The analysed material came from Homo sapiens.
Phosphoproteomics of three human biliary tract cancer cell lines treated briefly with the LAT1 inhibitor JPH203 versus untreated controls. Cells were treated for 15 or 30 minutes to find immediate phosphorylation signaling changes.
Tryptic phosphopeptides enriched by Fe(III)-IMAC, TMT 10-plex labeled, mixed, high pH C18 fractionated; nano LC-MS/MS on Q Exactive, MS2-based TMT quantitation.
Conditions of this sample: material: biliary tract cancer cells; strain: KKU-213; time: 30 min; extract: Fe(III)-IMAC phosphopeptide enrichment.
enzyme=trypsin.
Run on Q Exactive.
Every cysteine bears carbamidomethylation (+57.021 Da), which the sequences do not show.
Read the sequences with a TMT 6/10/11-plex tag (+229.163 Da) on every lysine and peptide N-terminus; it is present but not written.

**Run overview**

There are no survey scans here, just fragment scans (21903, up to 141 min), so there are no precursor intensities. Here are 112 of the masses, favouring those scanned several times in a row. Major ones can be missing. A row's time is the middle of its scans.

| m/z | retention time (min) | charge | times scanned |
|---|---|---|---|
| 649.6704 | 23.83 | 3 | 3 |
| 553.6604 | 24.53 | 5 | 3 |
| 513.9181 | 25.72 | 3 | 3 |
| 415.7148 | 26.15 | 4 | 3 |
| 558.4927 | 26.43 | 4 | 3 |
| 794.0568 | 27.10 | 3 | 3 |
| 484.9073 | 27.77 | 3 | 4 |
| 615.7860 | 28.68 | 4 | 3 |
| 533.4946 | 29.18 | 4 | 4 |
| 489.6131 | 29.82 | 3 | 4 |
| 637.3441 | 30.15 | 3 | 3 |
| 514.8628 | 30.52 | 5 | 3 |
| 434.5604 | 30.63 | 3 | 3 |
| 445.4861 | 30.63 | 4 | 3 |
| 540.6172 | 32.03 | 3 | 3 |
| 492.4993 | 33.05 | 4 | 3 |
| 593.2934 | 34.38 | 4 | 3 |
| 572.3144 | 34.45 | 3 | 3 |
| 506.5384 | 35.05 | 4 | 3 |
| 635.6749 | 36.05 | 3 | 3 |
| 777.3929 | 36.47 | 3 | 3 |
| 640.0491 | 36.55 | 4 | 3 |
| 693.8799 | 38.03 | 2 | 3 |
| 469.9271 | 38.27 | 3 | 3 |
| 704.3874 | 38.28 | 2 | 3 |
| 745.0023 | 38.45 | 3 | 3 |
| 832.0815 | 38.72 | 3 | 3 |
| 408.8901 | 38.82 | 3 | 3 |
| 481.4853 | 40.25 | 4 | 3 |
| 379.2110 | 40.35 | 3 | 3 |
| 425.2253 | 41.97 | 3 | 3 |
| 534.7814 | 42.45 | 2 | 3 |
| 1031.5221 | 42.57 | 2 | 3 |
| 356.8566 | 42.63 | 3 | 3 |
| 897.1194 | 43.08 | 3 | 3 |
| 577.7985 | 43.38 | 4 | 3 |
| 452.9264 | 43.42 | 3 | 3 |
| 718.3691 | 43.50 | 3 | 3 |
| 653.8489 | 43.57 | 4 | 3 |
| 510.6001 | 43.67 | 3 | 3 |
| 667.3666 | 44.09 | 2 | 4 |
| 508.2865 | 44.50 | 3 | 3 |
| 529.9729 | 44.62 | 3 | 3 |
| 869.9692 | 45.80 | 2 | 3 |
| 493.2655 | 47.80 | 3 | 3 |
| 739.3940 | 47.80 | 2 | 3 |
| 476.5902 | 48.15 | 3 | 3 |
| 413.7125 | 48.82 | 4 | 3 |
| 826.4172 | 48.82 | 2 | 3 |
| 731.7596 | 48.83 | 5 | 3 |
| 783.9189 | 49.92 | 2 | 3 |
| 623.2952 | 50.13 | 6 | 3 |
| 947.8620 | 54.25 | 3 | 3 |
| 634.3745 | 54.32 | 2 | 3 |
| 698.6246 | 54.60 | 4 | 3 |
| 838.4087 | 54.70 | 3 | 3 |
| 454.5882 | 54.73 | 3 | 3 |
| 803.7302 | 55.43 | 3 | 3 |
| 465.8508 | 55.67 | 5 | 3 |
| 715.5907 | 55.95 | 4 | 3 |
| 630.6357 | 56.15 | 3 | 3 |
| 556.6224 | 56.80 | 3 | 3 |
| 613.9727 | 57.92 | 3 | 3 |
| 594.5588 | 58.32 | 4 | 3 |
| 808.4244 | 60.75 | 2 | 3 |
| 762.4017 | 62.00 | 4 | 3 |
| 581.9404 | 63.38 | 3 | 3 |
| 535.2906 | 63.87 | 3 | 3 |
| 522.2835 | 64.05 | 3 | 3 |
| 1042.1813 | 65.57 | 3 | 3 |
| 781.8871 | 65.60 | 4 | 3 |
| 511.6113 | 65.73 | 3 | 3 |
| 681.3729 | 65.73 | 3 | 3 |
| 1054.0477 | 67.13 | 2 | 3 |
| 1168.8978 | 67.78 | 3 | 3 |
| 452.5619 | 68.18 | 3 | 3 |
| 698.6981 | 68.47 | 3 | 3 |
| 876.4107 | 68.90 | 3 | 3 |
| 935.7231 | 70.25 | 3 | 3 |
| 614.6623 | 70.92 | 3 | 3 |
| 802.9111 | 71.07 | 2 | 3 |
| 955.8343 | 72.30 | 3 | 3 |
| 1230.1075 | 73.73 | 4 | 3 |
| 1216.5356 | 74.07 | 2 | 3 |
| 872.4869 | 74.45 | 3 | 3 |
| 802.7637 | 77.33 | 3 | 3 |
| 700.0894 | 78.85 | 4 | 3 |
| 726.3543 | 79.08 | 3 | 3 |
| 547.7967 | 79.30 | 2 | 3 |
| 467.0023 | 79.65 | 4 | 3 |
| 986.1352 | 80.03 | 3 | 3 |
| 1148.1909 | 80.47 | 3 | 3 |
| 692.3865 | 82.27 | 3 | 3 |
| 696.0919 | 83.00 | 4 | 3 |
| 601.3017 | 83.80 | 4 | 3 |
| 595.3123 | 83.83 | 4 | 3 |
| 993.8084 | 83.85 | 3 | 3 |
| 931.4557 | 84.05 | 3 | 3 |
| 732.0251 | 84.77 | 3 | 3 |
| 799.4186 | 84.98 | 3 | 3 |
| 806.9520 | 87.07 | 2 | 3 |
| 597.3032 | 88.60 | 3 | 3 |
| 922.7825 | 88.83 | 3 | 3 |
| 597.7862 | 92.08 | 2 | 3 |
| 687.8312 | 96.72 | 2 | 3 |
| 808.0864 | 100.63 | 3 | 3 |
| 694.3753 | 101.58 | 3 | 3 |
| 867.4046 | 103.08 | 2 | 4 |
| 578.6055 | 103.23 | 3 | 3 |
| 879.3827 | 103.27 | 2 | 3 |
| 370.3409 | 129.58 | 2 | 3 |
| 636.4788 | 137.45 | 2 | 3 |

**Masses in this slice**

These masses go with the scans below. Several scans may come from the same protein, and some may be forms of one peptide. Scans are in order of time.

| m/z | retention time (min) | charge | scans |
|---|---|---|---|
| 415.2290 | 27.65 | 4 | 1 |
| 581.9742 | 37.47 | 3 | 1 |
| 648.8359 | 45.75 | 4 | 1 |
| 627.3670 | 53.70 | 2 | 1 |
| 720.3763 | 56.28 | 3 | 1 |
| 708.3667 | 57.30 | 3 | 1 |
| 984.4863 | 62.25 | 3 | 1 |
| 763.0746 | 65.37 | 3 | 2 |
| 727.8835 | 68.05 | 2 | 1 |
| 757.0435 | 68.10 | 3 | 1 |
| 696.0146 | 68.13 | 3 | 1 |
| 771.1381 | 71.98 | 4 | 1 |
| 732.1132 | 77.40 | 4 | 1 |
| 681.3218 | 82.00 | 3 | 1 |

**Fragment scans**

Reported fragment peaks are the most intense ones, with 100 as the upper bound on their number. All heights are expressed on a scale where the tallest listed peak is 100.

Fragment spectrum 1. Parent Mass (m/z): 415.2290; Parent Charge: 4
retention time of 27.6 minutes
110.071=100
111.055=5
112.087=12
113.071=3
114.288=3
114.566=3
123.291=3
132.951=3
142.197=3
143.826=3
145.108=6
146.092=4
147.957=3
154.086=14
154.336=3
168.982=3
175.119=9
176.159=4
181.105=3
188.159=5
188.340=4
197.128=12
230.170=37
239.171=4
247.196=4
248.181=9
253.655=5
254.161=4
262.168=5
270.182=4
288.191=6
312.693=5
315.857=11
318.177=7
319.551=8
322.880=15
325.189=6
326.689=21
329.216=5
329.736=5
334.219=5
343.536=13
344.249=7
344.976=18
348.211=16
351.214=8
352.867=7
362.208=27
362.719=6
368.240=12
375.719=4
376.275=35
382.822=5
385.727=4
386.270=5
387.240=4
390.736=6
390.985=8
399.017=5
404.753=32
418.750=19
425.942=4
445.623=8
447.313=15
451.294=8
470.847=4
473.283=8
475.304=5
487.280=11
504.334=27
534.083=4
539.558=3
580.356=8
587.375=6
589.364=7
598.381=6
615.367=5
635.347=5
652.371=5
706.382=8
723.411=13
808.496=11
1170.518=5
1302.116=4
Best candidate: RHEAIHT(ph)GAK (firm, 99%)
From: Myc-associated zinc finger protein (MAZ, P56270)
Annotation: immonium H at 110.071; whole tag at 230.170; y1 at 376.275; y3 at 504.334; b4++ at 362.208; b3++ at 326.689; b5++ at 418.750; y2 at 447.313; b4 at 723.411; immonium R-NH3 at 112.087; b6++ at 487.280; b4-NH3 at 706.382; p-H3PO4++++ isotope at 390.985; b3-NH3++ at 318.177; y5-H3PO4++ at 362.719; y4-H3PO4 at 587.375; b6+++ at 325.189; p-H3PO4++++ at 390.736; b3-NH3 at 635.347; b2++ at 262.168; b3 at 652.371; b2-NH3++ at 253.655; b1 at 386.270

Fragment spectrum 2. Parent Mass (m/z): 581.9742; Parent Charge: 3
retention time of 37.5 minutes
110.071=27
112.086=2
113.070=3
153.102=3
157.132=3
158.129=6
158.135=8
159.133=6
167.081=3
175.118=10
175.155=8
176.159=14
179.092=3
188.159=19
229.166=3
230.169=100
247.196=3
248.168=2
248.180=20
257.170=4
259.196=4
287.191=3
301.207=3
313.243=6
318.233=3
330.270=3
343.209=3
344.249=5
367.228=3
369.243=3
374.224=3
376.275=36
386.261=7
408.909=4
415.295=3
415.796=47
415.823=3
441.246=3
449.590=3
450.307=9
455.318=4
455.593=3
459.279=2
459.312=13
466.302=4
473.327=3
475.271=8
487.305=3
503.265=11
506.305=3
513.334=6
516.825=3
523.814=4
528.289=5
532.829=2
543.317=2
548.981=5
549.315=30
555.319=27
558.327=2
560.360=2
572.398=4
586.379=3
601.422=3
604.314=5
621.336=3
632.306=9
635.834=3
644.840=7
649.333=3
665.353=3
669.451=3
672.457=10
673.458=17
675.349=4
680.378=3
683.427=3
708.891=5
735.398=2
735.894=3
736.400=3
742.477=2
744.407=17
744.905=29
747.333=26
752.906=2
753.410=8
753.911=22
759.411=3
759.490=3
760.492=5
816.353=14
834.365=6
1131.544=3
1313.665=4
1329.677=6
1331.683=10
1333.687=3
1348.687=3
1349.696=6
Best candidate: GSEEDS(ph)PKK (firm, 99%)
From: 17S U2 SnRNP complex component HTATSF1 (HTATSF1, O43719)
Annotation: whole tag at 230.169; y3++ at 415.796; y1 at 376.275; p-H3PO4+++ at 549.315; b5 at 747.333; b6-H3PO4 at 816.353; b3 at 503.265; b4 at 632.306; y4-H3PO4++ at 450.307; a3 at 475.271; a4 at 604.314; a1 at 259.196; b1 at 287.191; b2 at 374.224; b8-H3PO4++ at 635.834; y8-H3PO4++ at 680.378

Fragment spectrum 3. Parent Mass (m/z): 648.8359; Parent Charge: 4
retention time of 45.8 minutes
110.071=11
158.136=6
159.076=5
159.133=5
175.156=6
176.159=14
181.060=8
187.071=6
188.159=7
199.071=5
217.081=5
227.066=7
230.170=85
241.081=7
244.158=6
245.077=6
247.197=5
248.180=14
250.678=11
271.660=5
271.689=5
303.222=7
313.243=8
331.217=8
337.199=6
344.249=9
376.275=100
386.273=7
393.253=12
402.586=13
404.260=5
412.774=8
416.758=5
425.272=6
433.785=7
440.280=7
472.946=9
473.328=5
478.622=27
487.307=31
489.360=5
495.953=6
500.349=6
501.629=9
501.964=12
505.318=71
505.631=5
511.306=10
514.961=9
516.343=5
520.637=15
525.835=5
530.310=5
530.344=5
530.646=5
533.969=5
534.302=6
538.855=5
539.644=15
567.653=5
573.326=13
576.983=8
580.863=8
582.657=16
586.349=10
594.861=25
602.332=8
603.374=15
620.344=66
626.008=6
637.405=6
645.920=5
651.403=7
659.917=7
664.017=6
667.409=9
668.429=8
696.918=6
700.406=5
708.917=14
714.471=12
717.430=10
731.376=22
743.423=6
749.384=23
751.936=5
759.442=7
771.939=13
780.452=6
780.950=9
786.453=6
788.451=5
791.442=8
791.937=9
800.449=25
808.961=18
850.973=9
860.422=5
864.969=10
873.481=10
Best candidate: RRPARPLELDS(ph)GGEEDEK (firm, 99%)
From: Histone-lysine N-methyltransferase SETD1B (SETD1B, Q9UPS6)
Annotation: y1 at 376.275; whole tag at 230.170; y2 at 505.318; y3 at 620.344; y2-H2O at 487.307; b10+++ at 478.622; b8-NH3++ at 594.861; y4 at 749.384; y4-H2O at 731.376; b13-H3PO4++ at 808.961; b8++ at 603.374; b10-NH3++ at 708.917; b8+++ at 402.586; b10++ at 717.430; b14-H3PO4++ at 873.481; b12-H3PO4++ isotope at 780.950; y3-H2O at 602.332; b1 at 386.273; b9-NH3++ at 651.403; b5++ at 433.785; internal-ED-H2O at 227.066; b9+++ at 440.280; b9++ at 659.917; internal-GE at 187.071; b5-NH3++ at 425.272; b12-H3PO4++ at 780.452; internal-ED at 245.077; y2-H2O++ at 244.158; internal-GE-CO at 159.076; b2++ at 271.689; b7-NH3++ at 530.344; b7++ at 538.855; internal-ED-CO at 217.081; y5-H2O at 860.422; b11-H3PO4++ at 751.936

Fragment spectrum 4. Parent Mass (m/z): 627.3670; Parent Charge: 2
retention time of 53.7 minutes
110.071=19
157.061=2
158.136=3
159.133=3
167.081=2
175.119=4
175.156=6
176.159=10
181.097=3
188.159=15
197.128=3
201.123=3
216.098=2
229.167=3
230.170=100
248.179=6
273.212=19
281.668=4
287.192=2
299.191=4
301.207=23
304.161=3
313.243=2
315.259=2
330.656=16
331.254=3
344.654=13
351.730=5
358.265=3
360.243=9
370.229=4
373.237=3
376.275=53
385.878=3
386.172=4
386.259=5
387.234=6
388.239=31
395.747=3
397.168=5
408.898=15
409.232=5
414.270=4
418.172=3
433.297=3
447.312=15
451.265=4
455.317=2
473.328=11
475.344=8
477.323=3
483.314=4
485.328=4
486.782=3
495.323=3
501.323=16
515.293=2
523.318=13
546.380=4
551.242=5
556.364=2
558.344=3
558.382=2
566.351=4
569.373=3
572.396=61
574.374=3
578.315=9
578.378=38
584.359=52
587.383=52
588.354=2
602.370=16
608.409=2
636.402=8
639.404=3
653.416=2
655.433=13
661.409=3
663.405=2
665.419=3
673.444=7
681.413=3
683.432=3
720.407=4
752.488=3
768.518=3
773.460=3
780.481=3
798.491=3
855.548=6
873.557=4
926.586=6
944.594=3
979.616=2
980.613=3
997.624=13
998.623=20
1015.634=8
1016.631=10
Best candidate: ASLT(ph)PVK (firm, 99%)
From: Histone-lysine N-methyltransferase SETD1B (SETD1B, Q9UPS6) (or a close relative)
Annotation: whole tag at 230.170; y3 at 572.396; y1 at 376.275; b4-H3PO4 at 584.359; p-H3PO4++ at 578.378; b2 at 388.239; b1 at 301.207; a1 at 273.212; b3 at 501.323; y4-H3PO4 at 655.433; a3 at 473.328; a2 at 360.243; y2 at 475.344; y6-H3PO4 at 855.548; b2-H2O at 370.229; b3-H2O at 483.314; b5-H3PO4 at 681.413; b6-H3PO4 at 780.481; y5-H3PO4 at 768.518; y1-H2O at 358.265

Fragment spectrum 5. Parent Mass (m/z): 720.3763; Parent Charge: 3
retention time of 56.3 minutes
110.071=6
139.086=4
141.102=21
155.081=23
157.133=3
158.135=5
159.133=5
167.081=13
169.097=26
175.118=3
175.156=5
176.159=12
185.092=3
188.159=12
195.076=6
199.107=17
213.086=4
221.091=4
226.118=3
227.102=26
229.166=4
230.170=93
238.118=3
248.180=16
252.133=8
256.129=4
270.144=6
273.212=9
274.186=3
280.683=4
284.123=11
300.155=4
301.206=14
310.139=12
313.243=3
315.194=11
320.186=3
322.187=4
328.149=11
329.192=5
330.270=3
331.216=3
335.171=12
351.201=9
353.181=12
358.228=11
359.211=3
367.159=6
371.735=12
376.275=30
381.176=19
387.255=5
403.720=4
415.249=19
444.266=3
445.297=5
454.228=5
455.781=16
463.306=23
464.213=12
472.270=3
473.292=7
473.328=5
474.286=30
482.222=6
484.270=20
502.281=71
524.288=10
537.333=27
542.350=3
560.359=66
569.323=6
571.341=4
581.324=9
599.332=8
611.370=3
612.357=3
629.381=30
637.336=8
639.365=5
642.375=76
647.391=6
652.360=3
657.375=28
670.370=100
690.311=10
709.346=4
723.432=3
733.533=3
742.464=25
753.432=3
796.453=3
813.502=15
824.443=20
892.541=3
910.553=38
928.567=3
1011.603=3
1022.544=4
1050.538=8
Best candidate: AGGSPAPGPETPAIS(ph)PSK (firm, 99%)
From: Deoxyuridine 5'-triphosphate nucleotidohydrolase, mitochondrial (DUT, P33316)
Annotation: b6 at 670.370; whole tag at 230.170; a6 at 642.375; b4 at 502.281; y3 at 560.359; y7-H3PO4 at 910.553; a4 at 474.286; y4-H3PO4 at 629.381; y1 at 376.275; internal-PA at 169.097; internal-PE at 227.102; y5-H3PO4 at 742.464; internal-PG at 155.081; y2 at 463.306; internal-PA-CO at 141.102; b8 at 824.443; b4-H2O at 484.270; b3 at 415.249; internal-PGPE at 381.176; internal-TP at 199.107; y7-H3PO4++ at 455.781; y6-H3PO4 at 813.502; b1 at 301.206; internal-SP-H2O at 167.081; internal-SPAP at 353.181; internal-PET-H2O at 310.139; y5-H3PO4++ at 371.735; y4-H3PO4++ at 315.194; internal-PET at 328.149; b2 at 358.228; internal-GPE at 284.123; b5-H2O at 581.324; a1 at 273.212; b10 at 1050.538; internal-PGP at 252.133; b5 at 599.332; internal-TPA at 270.144; internal-PGPET at 482.222; y2-H2O at 445.297; a3 at 387.255; y3++ at 280.683; a10 at 1022.544; internal-SPA at 256.129; a5 at 571.341; y4-H2O at 709.346; y8-H3PO4 at 1011.603; y3-H2O at 542.350; a8 at 796.453; internal-SPA-H2O at 238.118; internal-APG at 226.118; internal-SP at 185.092; b6-H2O at 652.360

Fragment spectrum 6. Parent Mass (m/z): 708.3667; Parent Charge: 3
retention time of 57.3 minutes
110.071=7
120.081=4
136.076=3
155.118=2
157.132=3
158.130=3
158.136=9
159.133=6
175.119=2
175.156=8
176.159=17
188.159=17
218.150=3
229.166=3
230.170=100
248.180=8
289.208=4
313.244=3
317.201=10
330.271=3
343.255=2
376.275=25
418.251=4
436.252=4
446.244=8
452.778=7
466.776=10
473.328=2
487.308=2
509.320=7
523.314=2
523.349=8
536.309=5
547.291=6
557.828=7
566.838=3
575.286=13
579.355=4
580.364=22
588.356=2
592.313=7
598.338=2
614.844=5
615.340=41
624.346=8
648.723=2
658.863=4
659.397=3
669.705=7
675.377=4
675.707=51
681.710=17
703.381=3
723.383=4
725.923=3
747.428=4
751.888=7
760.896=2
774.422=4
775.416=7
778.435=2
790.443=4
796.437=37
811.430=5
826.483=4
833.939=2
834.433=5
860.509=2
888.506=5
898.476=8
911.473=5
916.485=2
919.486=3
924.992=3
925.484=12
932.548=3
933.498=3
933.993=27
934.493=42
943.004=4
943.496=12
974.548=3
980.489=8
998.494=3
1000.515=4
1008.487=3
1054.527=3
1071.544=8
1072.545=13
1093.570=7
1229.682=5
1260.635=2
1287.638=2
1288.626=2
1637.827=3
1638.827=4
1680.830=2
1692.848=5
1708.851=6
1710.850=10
Best candidate: SEEKIS(ph)DSEGFK (firm, 99%)
From: Splicing factor, proline- and glutamine-rich (SFPQ, P23246)
Annotation: whole tag at 230.170; p-H3PO4+++ at 675.707; b7-H3PO4++ at 615.340; y5 at 796.437; y1 at 376.275; y3 at 580.364; b3 at 575.286; b4++ at 466.776; b1 at 317.201; b2 at 446.244; y7-H3PO4 at 980.489; b6-H3PO4++ at 557.828; y8-H3PO4 at 1093.570; b10-H3PO4++ at 751.888; a3 at 547.291; y6 at 911.473; b7-H3PO4 at 1229.682; b9-H3PO4++ at 723.383; immonium F at 120.081; b8-H3PO4++ at 658.863; a2 at 418.251; y10-H3PO4++ at 790.443; a1 at 289.208; b4 at 932.548; y9-H3PO4++ at 725.923; y5-H2O at 778.435; b5++ at 523.314

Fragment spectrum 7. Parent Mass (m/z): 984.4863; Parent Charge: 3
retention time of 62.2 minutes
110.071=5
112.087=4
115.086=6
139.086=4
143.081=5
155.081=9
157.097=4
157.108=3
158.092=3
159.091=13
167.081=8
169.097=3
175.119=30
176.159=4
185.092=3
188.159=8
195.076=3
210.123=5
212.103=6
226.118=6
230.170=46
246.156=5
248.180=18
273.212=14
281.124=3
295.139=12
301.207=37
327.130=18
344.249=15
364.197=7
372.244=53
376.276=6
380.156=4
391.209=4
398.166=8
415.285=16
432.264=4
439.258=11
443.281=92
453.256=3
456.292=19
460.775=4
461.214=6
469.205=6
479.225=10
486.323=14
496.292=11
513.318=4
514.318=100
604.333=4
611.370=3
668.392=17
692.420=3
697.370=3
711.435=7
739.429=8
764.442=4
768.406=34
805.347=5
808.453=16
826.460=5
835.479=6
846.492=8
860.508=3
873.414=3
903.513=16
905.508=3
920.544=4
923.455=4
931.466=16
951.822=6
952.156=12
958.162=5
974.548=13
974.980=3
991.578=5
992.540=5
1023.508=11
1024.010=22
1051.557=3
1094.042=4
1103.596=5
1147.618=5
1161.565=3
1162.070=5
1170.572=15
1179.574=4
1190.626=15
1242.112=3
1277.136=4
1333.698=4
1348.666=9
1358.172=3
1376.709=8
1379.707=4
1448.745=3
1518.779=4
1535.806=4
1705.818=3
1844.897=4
Best candidate: AAAAPGAS(ph)PSPGGDAAWSEAGPGPRPLAR (good, 85%); AAAAPGASPS(ph)PGGDAAWSEAGPGPRPLAR (speculative, 10%)
The peaks do not settle the modification site.
From: DNA mismatch repair protein Msh6 (MSH6, P52701)
Annotation (best match): b4 at 514.318; b3 at 443.281; b2 at 372.244; whole tag at 230.170; b1 at 301.207; y15++ at 768.406; y1 at 175.119; y21++ isotope at 1024.010; y4 at 456.292; internal-PGGD at 327.130; b6 at 668.392; y19++ at 931.466; b8-H3PO4 at 808.453; a3 at 415.285; y9-NH3 at 903.513; y12-NH3 at 1190.626; y25-H3PO4++ at 1170.572; a2 at 344.249; a1 at 273.212; a4 at 486.323; immonium W at 159.091; y10-NH3 at 974.548; p-H3PO4+++ isotope at 952.156; y10++ at 496.292; y21++ at 1023.508; internal-PG at 155.081; y8-NH3 at 846.492; internal-PS-H2O at 167.081; internal-PGGDA at 398.166; y13-NH3 at 1376.709; b7 at 739.429; a7 at 711.435; internal-PGGDAA at 469.205; p-H3PO4+++ at 951.822; internal-APG at 226.118; internal-AA-CO at 115.086; internal-PGG at 212.103; y10 at 991.578; y11-NH3 at 1103.596; b10-H3PO4 at 992.540; y2 at 246.156; internal-AA at 143.081; immonium R-NH3 at 112.087; y8++ at 432.264; y9++ at 460.775; y15 at 1535.806; internal-PS-CO at 157.097; y28-H3PO4++ at 1277.136; y9 at 920.544; y15-NH3 at 1518.779; y19-NH3 at 1844.897; y12++ at 604.333; y20++ at 974.980; y1-H2O at 157.108; y13++ at 697.370; y6-NH3 at 692.420; internal-AP at 169.097; y1-NH3 at 158.092; b5 at 611.370; internal-PS at 185.092; b9-H3PO4 at 905.508

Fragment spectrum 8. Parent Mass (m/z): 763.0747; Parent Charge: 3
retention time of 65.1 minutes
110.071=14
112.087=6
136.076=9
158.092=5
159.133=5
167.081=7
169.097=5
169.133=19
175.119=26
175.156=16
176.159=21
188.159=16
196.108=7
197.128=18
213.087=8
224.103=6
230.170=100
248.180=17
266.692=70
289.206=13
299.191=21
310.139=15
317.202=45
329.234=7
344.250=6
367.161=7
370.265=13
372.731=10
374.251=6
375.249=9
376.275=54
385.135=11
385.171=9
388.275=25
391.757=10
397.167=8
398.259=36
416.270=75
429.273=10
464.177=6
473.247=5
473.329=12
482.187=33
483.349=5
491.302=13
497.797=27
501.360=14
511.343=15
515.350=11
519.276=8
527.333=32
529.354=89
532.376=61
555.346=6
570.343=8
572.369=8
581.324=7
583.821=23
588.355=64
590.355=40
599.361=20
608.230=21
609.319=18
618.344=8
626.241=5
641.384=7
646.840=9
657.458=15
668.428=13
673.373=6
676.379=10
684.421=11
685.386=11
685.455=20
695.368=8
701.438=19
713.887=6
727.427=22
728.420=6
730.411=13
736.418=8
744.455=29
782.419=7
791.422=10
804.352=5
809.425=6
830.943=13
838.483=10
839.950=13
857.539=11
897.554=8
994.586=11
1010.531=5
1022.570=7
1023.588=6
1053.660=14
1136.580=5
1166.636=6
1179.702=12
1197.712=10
Best candidate: no peptide assigned

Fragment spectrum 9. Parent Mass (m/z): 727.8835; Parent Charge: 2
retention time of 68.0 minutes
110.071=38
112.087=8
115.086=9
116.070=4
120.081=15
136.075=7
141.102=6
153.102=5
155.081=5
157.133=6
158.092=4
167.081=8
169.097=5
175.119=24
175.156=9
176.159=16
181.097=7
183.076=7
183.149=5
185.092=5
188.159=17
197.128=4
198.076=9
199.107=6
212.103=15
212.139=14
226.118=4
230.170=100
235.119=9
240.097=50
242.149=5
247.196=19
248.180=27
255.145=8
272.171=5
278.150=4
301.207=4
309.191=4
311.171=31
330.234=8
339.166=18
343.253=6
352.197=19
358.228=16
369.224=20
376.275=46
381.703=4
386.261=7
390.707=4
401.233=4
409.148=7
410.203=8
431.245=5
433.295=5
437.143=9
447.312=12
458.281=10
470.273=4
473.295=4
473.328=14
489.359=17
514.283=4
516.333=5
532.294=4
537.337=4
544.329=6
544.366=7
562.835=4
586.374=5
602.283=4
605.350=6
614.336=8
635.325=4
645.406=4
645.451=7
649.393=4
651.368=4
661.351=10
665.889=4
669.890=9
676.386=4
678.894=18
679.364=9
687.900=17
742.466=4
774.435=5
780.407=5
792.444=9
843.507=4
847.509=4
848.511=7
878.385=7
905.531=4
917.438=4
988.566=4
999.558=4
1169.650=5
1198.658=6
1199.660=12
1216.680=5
Best candidate: QSSFILT(ph)PPR (good, 95%)
From: Centromere protein L (CENPL, Q8N0S6)
Annotation: whole tag at 230.170; y1 at 175.119; y3 at 369.224; y3-NH3 at 352.197; p-H3PO4++ at 678.894; b1 at 358.228; immonium F at 120.081; b4-H2O at 661.351; b4 at 679.364; b5 at 792.444; immonium R-NH3 at 112.087; a1 at 330.234; y2-NH3 at 255.145; b5-H2O at 774.435; y2 at 272.171; b3-H2O at 514.283; b3 at 532.294; b6 at 905.531; y1-NH3 at 158.092; a4 at 651.368; y9-H3PO4 at 999.558; b7-H3PO4 at 988.566

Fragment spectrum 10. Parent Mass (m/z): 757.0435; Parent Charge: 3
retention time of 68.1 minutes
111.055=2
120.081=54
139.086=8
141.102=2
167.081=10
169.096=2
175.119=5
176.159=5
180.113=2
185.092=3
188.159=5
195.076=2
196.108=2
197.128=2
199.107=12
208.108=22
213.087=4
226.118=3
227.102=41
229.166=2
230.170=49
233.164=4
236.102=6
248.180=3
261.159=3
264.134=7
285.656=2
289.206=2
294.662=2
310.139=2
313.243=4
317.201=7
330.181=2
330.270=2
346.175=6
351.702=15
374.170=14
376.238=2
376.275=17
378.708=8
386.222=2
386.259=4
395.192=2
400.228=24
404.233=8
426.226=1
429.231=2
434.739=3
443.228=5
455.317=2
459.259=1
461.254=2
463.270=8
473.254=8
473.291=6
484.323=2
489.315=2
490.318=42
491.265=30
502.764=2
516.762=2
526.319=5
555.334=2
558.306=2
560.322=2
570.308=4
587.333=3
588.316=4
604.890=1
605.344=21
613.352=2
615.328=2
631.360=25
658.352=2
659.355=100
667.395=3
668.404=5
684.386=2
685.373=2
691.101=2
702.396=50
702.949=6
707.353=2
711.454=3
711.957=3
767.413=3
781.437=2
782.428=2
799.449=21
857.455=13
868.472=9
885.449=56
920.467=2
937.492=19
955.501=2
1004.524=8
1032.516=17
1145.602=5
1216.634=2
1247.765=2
Best candidate: SSSPAPEFLASS(ph)PPDNK (good, 95%)
From: FERM, ARHGEF and pleckstrin domain-containing protein 1 (FARP1, Q9Y4F1)
Annotation: b5 at 659.355; b7 at 885.449; immonium F at 120.081; y4 at 702.396; whole tag at 230.170; y2 at 490.318; internal-PE at 227.102; b3 at 491.265; a5 at 631.360; y5++ at 400.228; y5 at 799.449; y3 at 605.344; b8 at 1032.516; y1 at 376.275; y4++ at 351.702; internal-PEF at 374.170; a7 at 857.455; internal-PE-CO at 199.107; internal-SP-H2O at 167.081; y6-H3PO4 at 868.472; b3-H2O at 473.254; b2 at 404.233; a8 at 1004.524; a3 at 463.270; b1 at 317.201; y2-NH3 at 473.291; b9 at 1145.602; b4 at 588.316; b4-H2O at 570.308; internal-FL-CO at 233.164; internal-PD at 213.087; internal-SP at 185.092; y6-H3PO4++ at 434.739; internal-FL at 261.159; y3-H2O at 587.333; y7-H3PO4 at 955.501; b2-H2O at 386.222; y4-NH3 at 685.373; y3-NH3++ at 294.662; internal-PA at 169.096; internal-PPD at 310.139; a2 at 376.238; a1 at 289.206; y5-NH3 at 782.428; b10 at 1216.634; y4-H2O at 684.386; internal-PA-CO at 141.102; y5-H2O at 781.437; a4 at 560.322; internal-PAPE at 395.192

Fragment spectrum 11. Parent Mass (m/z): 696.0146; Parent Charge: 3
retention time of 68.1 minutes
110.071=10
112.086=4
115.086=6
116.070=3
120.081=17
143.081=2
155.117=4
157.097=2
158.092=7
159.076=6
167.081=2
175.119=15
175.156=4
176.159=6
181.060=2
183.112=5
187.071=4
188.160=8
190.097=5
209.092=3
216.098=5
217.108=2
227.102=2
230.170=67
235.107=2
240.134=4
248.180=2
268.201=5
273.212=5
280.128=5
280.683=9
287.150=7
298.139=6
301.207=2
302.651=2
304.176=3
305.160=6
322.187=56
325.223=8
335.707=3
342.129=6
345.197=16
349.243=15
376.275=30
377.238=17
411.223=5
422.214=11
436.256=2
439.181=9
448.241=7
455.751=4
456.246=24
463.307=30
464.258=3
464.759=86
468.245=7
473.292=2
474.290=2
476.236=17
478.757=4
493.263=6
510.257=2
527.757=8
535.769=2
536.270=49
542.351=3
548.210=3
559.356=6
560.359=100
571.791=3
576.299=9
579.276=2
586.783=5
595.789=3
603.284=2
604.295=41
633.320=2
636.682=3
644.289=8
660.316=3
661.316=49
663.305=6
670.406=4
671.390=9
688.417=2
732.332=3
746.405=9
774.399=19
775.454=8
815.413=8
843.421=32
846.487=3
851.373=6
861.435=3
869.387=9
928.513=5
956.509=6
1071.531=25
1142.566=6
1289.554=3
Best candidate: DMQGLS(ph)LDAASQPSK (firm, 99%)
From: Multivesicular body subunit 12A (MVB12A, Q96EY5)
Annotation: y3 at 560.359; whole tag at 230.170; b4 at 661.316; b3 at 604.295; b6-H3PO4 at 843.421; y1 at 376.275; y2 at 463.307; b8-H3PO4 at 1071.531; b5 at 774.399; b2 at 476.236; b1 at 345.197; y4-NH3 at 671.390; y3++ at 280.683; a3 at 576.299; a5 at 746.405; y5 at 775.454; b4-NH3 at 644.289; a2 at 448.241; b9-H3PO4 at 1142.566; b7-H3PO4 at 956.509; y4-H2O at 670.406; y6 at 846.487; y4-H2O++ at 335.707; y3-H2O at 542.351; a4 at 633.320; y4 at 688.417

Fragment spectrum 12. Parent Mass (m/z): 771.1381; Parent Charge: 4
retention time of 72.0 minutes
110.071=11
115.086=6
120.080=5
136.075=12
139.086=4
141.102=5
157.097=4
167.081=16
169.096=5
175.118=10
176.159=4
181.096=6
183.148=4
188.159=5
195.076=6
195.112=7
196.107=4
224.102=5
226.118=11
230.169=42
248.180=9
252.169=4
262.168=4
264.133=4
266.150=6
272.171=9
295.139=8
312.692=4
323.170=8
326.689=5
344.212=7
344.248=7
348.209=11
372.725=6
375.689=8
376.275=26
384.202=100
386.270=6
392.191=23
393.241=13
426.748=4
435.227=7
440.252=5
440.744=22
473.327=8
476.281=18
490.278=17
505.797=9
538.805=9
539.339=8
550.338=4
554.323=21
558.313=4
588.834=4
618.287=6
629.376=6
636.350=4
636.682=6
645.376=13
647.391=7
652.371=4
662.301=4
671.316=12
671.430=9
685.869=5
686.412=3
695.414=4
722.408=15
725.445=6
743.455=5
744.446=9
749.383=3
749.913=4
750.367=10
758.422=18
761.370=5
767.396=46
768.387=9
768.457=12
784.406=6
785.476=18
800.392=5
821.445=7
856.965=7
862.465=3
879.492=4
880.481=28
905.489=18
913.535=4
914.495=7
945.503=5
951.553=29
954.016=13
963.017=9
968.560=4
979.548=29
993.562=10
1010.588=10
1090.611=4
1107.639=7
Best candidate: RHEDLVPPAGS(ph)PELS(ph)PPQPLFRPR (firm, 99%)
From: Histone-lysine N-methyltransferase SETD1B (SETD1B, Q9UPS6)
Annotation: b4++ at 384.202; b4 at 767.396; whole tag at 230.169; b6 at 979.548; a6 at 951.553; b5 at 880.481; b5++ at 440.744; y9++ at 554.323; y13-H3PO4++ at 758.422; y6 at 785.476; b6++ at 490.278; y11-H3PO4++ at 645.376; y6++ at 393.241; immonium H at 110.071; internal-PQ at 226.118; b4-NH3 at 750.367; y8-NH3 at 993.562; y1 at 175.118; y8 at 1010.588; y2 at 272.171; y8++ at 505.797; b7++ at 538.805; internal-PPQ at 323.170; b4-NH3++ at 375.689; y9 at 1107.639; internal-PP at 195.112; b1 at 386.270; internal-PPA at 266.150; b11-H3PO4++ at 685.869; internal-PA-CO at 141.102; b3++ at 326.689; immonium F at 120.080; internal-PA at 169.096; y9-NH3 at 1090.611; b3 at 652.371; y4-NH3 at 558.313; b2++ at 262.168; y7 at 913.535; y10-H3PO4++ at 588.834; b5-H2O at 862.465; b4-H2O at 749.383

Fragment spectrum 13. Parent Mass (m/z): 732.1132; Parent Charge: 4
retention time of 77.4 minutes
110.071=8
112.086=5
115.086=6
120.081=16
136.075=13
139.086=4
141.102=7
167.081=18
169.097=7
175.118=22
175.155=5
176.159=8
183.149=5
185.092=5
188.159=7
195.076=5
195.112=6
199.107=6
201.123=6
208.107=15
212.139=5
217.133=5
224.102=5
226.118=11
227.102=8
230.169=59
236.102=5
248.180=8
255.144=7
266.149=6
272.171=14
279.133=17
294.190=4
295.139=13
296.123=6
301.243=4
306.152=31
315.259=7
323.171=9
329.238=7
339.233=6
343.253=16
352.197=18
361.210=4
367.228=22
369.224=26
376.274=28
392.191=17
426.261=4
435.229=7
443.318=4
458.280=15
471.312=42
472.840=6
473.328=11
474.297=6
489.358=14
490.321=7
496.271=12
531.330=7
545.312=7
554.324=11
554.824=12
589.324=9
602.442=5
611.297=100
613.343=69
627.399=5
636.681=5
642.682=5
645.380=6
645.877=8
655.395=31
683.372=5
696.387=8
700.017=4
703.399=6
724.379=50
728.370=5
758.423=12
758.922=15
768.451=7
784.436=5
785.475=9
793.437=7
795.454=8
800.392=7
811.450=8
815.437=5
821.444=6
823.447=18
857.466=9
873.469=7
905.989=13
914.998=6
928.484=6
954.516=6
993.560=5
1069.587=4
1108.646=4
Relative to scan 12, this peptide measures about 156.10 Da lighter. Shared peaks include that scan's y1, y2, y6 and y9++. Moved by the same mass, divided by the ion's charge: that scan's b3 to 496.271 (b2 here), b4 to 611.297 (b3 here), b4++ to 306.152 (b3++ here), b5 to 724.379 (b4 here), b6 to 823.447 (b5 here).
Best candidate: HEDLVPPAGS(ph)PELS(ph)PPQPLFRPR (firm, 99%)
From: Histone-lysine N-methyltransferase SETD1B (SETD1B, Q9UPS6)
Annotation: b3 at 611.297; whole tag at 230.169; b4 at 724.379; b3++ at 306.152; y1 at 175.118; b1 at 367.228; b5 at 823.447; immonium F at 120.081; y13-H3PO4++ isotope at 758.922; y2 at 272.171; b2 at 496.271; y9++ isotope at 554.824; y13-H3PO4++ at 758.423; y9++ at 554.324; internal-PAG at 226.118; internal-PPQ at 323.171; y6 at 785.475; y11-H3PO4++ isotope at 645.877; a5 at 795.454; a4 at 696.387; immonium H at 110.071; y6-NH3 at 768.451; y2-NH3 at 255.144; internal-PPA at 266.149; y11-H3PO4++ at 645.380; a1 at 339.233; y8-NH3 at 993.560; immonium R-NH3 at 112.086

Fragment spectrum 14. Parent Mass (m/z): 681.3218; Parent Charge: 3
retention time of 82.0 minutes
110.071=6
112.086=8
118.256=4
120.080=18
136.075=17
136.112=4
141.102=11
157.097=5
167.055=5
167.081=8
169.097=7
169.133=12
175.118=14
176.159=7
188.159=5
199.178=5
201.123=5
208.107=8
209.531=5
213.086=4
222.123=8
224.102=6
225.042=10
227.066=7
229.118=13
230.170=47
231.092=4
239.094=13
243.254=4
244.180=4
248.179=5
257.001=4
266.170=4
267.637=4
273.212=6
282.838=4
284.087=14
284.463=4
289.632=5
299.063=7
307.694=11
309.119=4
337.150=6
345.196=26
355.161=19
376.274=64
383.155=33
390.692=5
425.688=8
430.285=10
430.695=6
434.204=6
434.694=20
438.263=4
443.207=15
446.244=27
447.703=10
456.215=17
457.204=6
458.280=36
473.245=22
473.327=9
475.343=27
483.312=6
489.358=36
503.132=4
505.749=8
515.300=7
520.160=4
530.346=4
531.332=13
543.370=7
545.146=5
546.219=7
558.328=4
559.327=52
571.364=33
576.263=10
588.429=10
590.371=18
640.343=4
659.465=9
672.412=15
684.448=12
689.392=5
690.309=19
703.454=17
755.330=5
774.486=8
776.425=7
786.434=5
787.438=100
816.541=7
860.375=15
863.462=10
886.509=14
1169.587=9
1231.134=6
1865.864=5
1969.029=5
Best candidate: unknown

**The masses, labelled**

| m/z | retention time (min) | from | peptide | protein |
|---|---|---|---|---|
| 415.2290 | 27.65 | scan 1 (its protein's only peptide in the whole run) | RHEAIHT(ph)GAK | MAZ (rests on one peptide) |
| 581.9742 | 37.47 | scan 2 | GSEEDS(ph)PKK | HTATSF1 |
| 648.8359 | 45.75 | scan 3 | RRPARPLELDS(ph)GGEEDEK | SETD1B |
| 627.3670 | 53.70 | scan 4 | ASLT(ph)PVK | SETD1B (or a close relative) |
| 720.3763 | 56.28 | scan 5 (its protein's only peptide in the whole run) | AGGSPAPGPETPAIS(ph)PSK | DUT (rests on one peptide) |
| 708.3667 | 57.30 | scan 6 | SEEKIS(ph)DSEGFK | SFPQ |
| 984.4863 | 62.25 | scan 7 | AAAAPGAS(ph)PSPGGDAAWSEAGPGPRPLAR (site uncertain) | MSH6 |
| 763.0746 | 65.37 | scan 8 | unassigned | - |
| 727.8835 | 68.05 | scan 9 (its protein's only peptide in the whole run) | QSSFILT(ph)PPR | CENPL (rests on one peptide) |
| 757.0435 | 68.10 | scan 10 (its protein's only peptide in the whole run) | SSSPAPEFLASS(ph)PPDNK | FARP1 (rests on one peptide) |
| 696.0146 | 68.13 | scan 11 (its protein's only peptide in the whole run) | DMQGLS(ph)LDAASQPSK | MVB12A (rests on one peptide) |
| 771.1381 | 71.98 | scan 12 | RHEDLVPPAGS(ph)PELS(ph)PPQPLFRPR | SETD1B |
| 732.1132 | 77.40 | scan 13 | HEDLVPPAGS(ph)PELS(ph)PPQPLFRPR | SETD1B |
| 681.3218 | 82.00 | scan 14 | unassigned | - |

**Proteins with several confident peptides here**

- Scans 3, 4, 12 and 13: 4 peptides of Histone-lysine N-methyltransferase SETD1B (SETD1B, Q9UPS6). These scans cover residues 906-912, 1021-1038 and 1649-1672 of its 1966 residues. 1 of the peptides could also come from a close relative.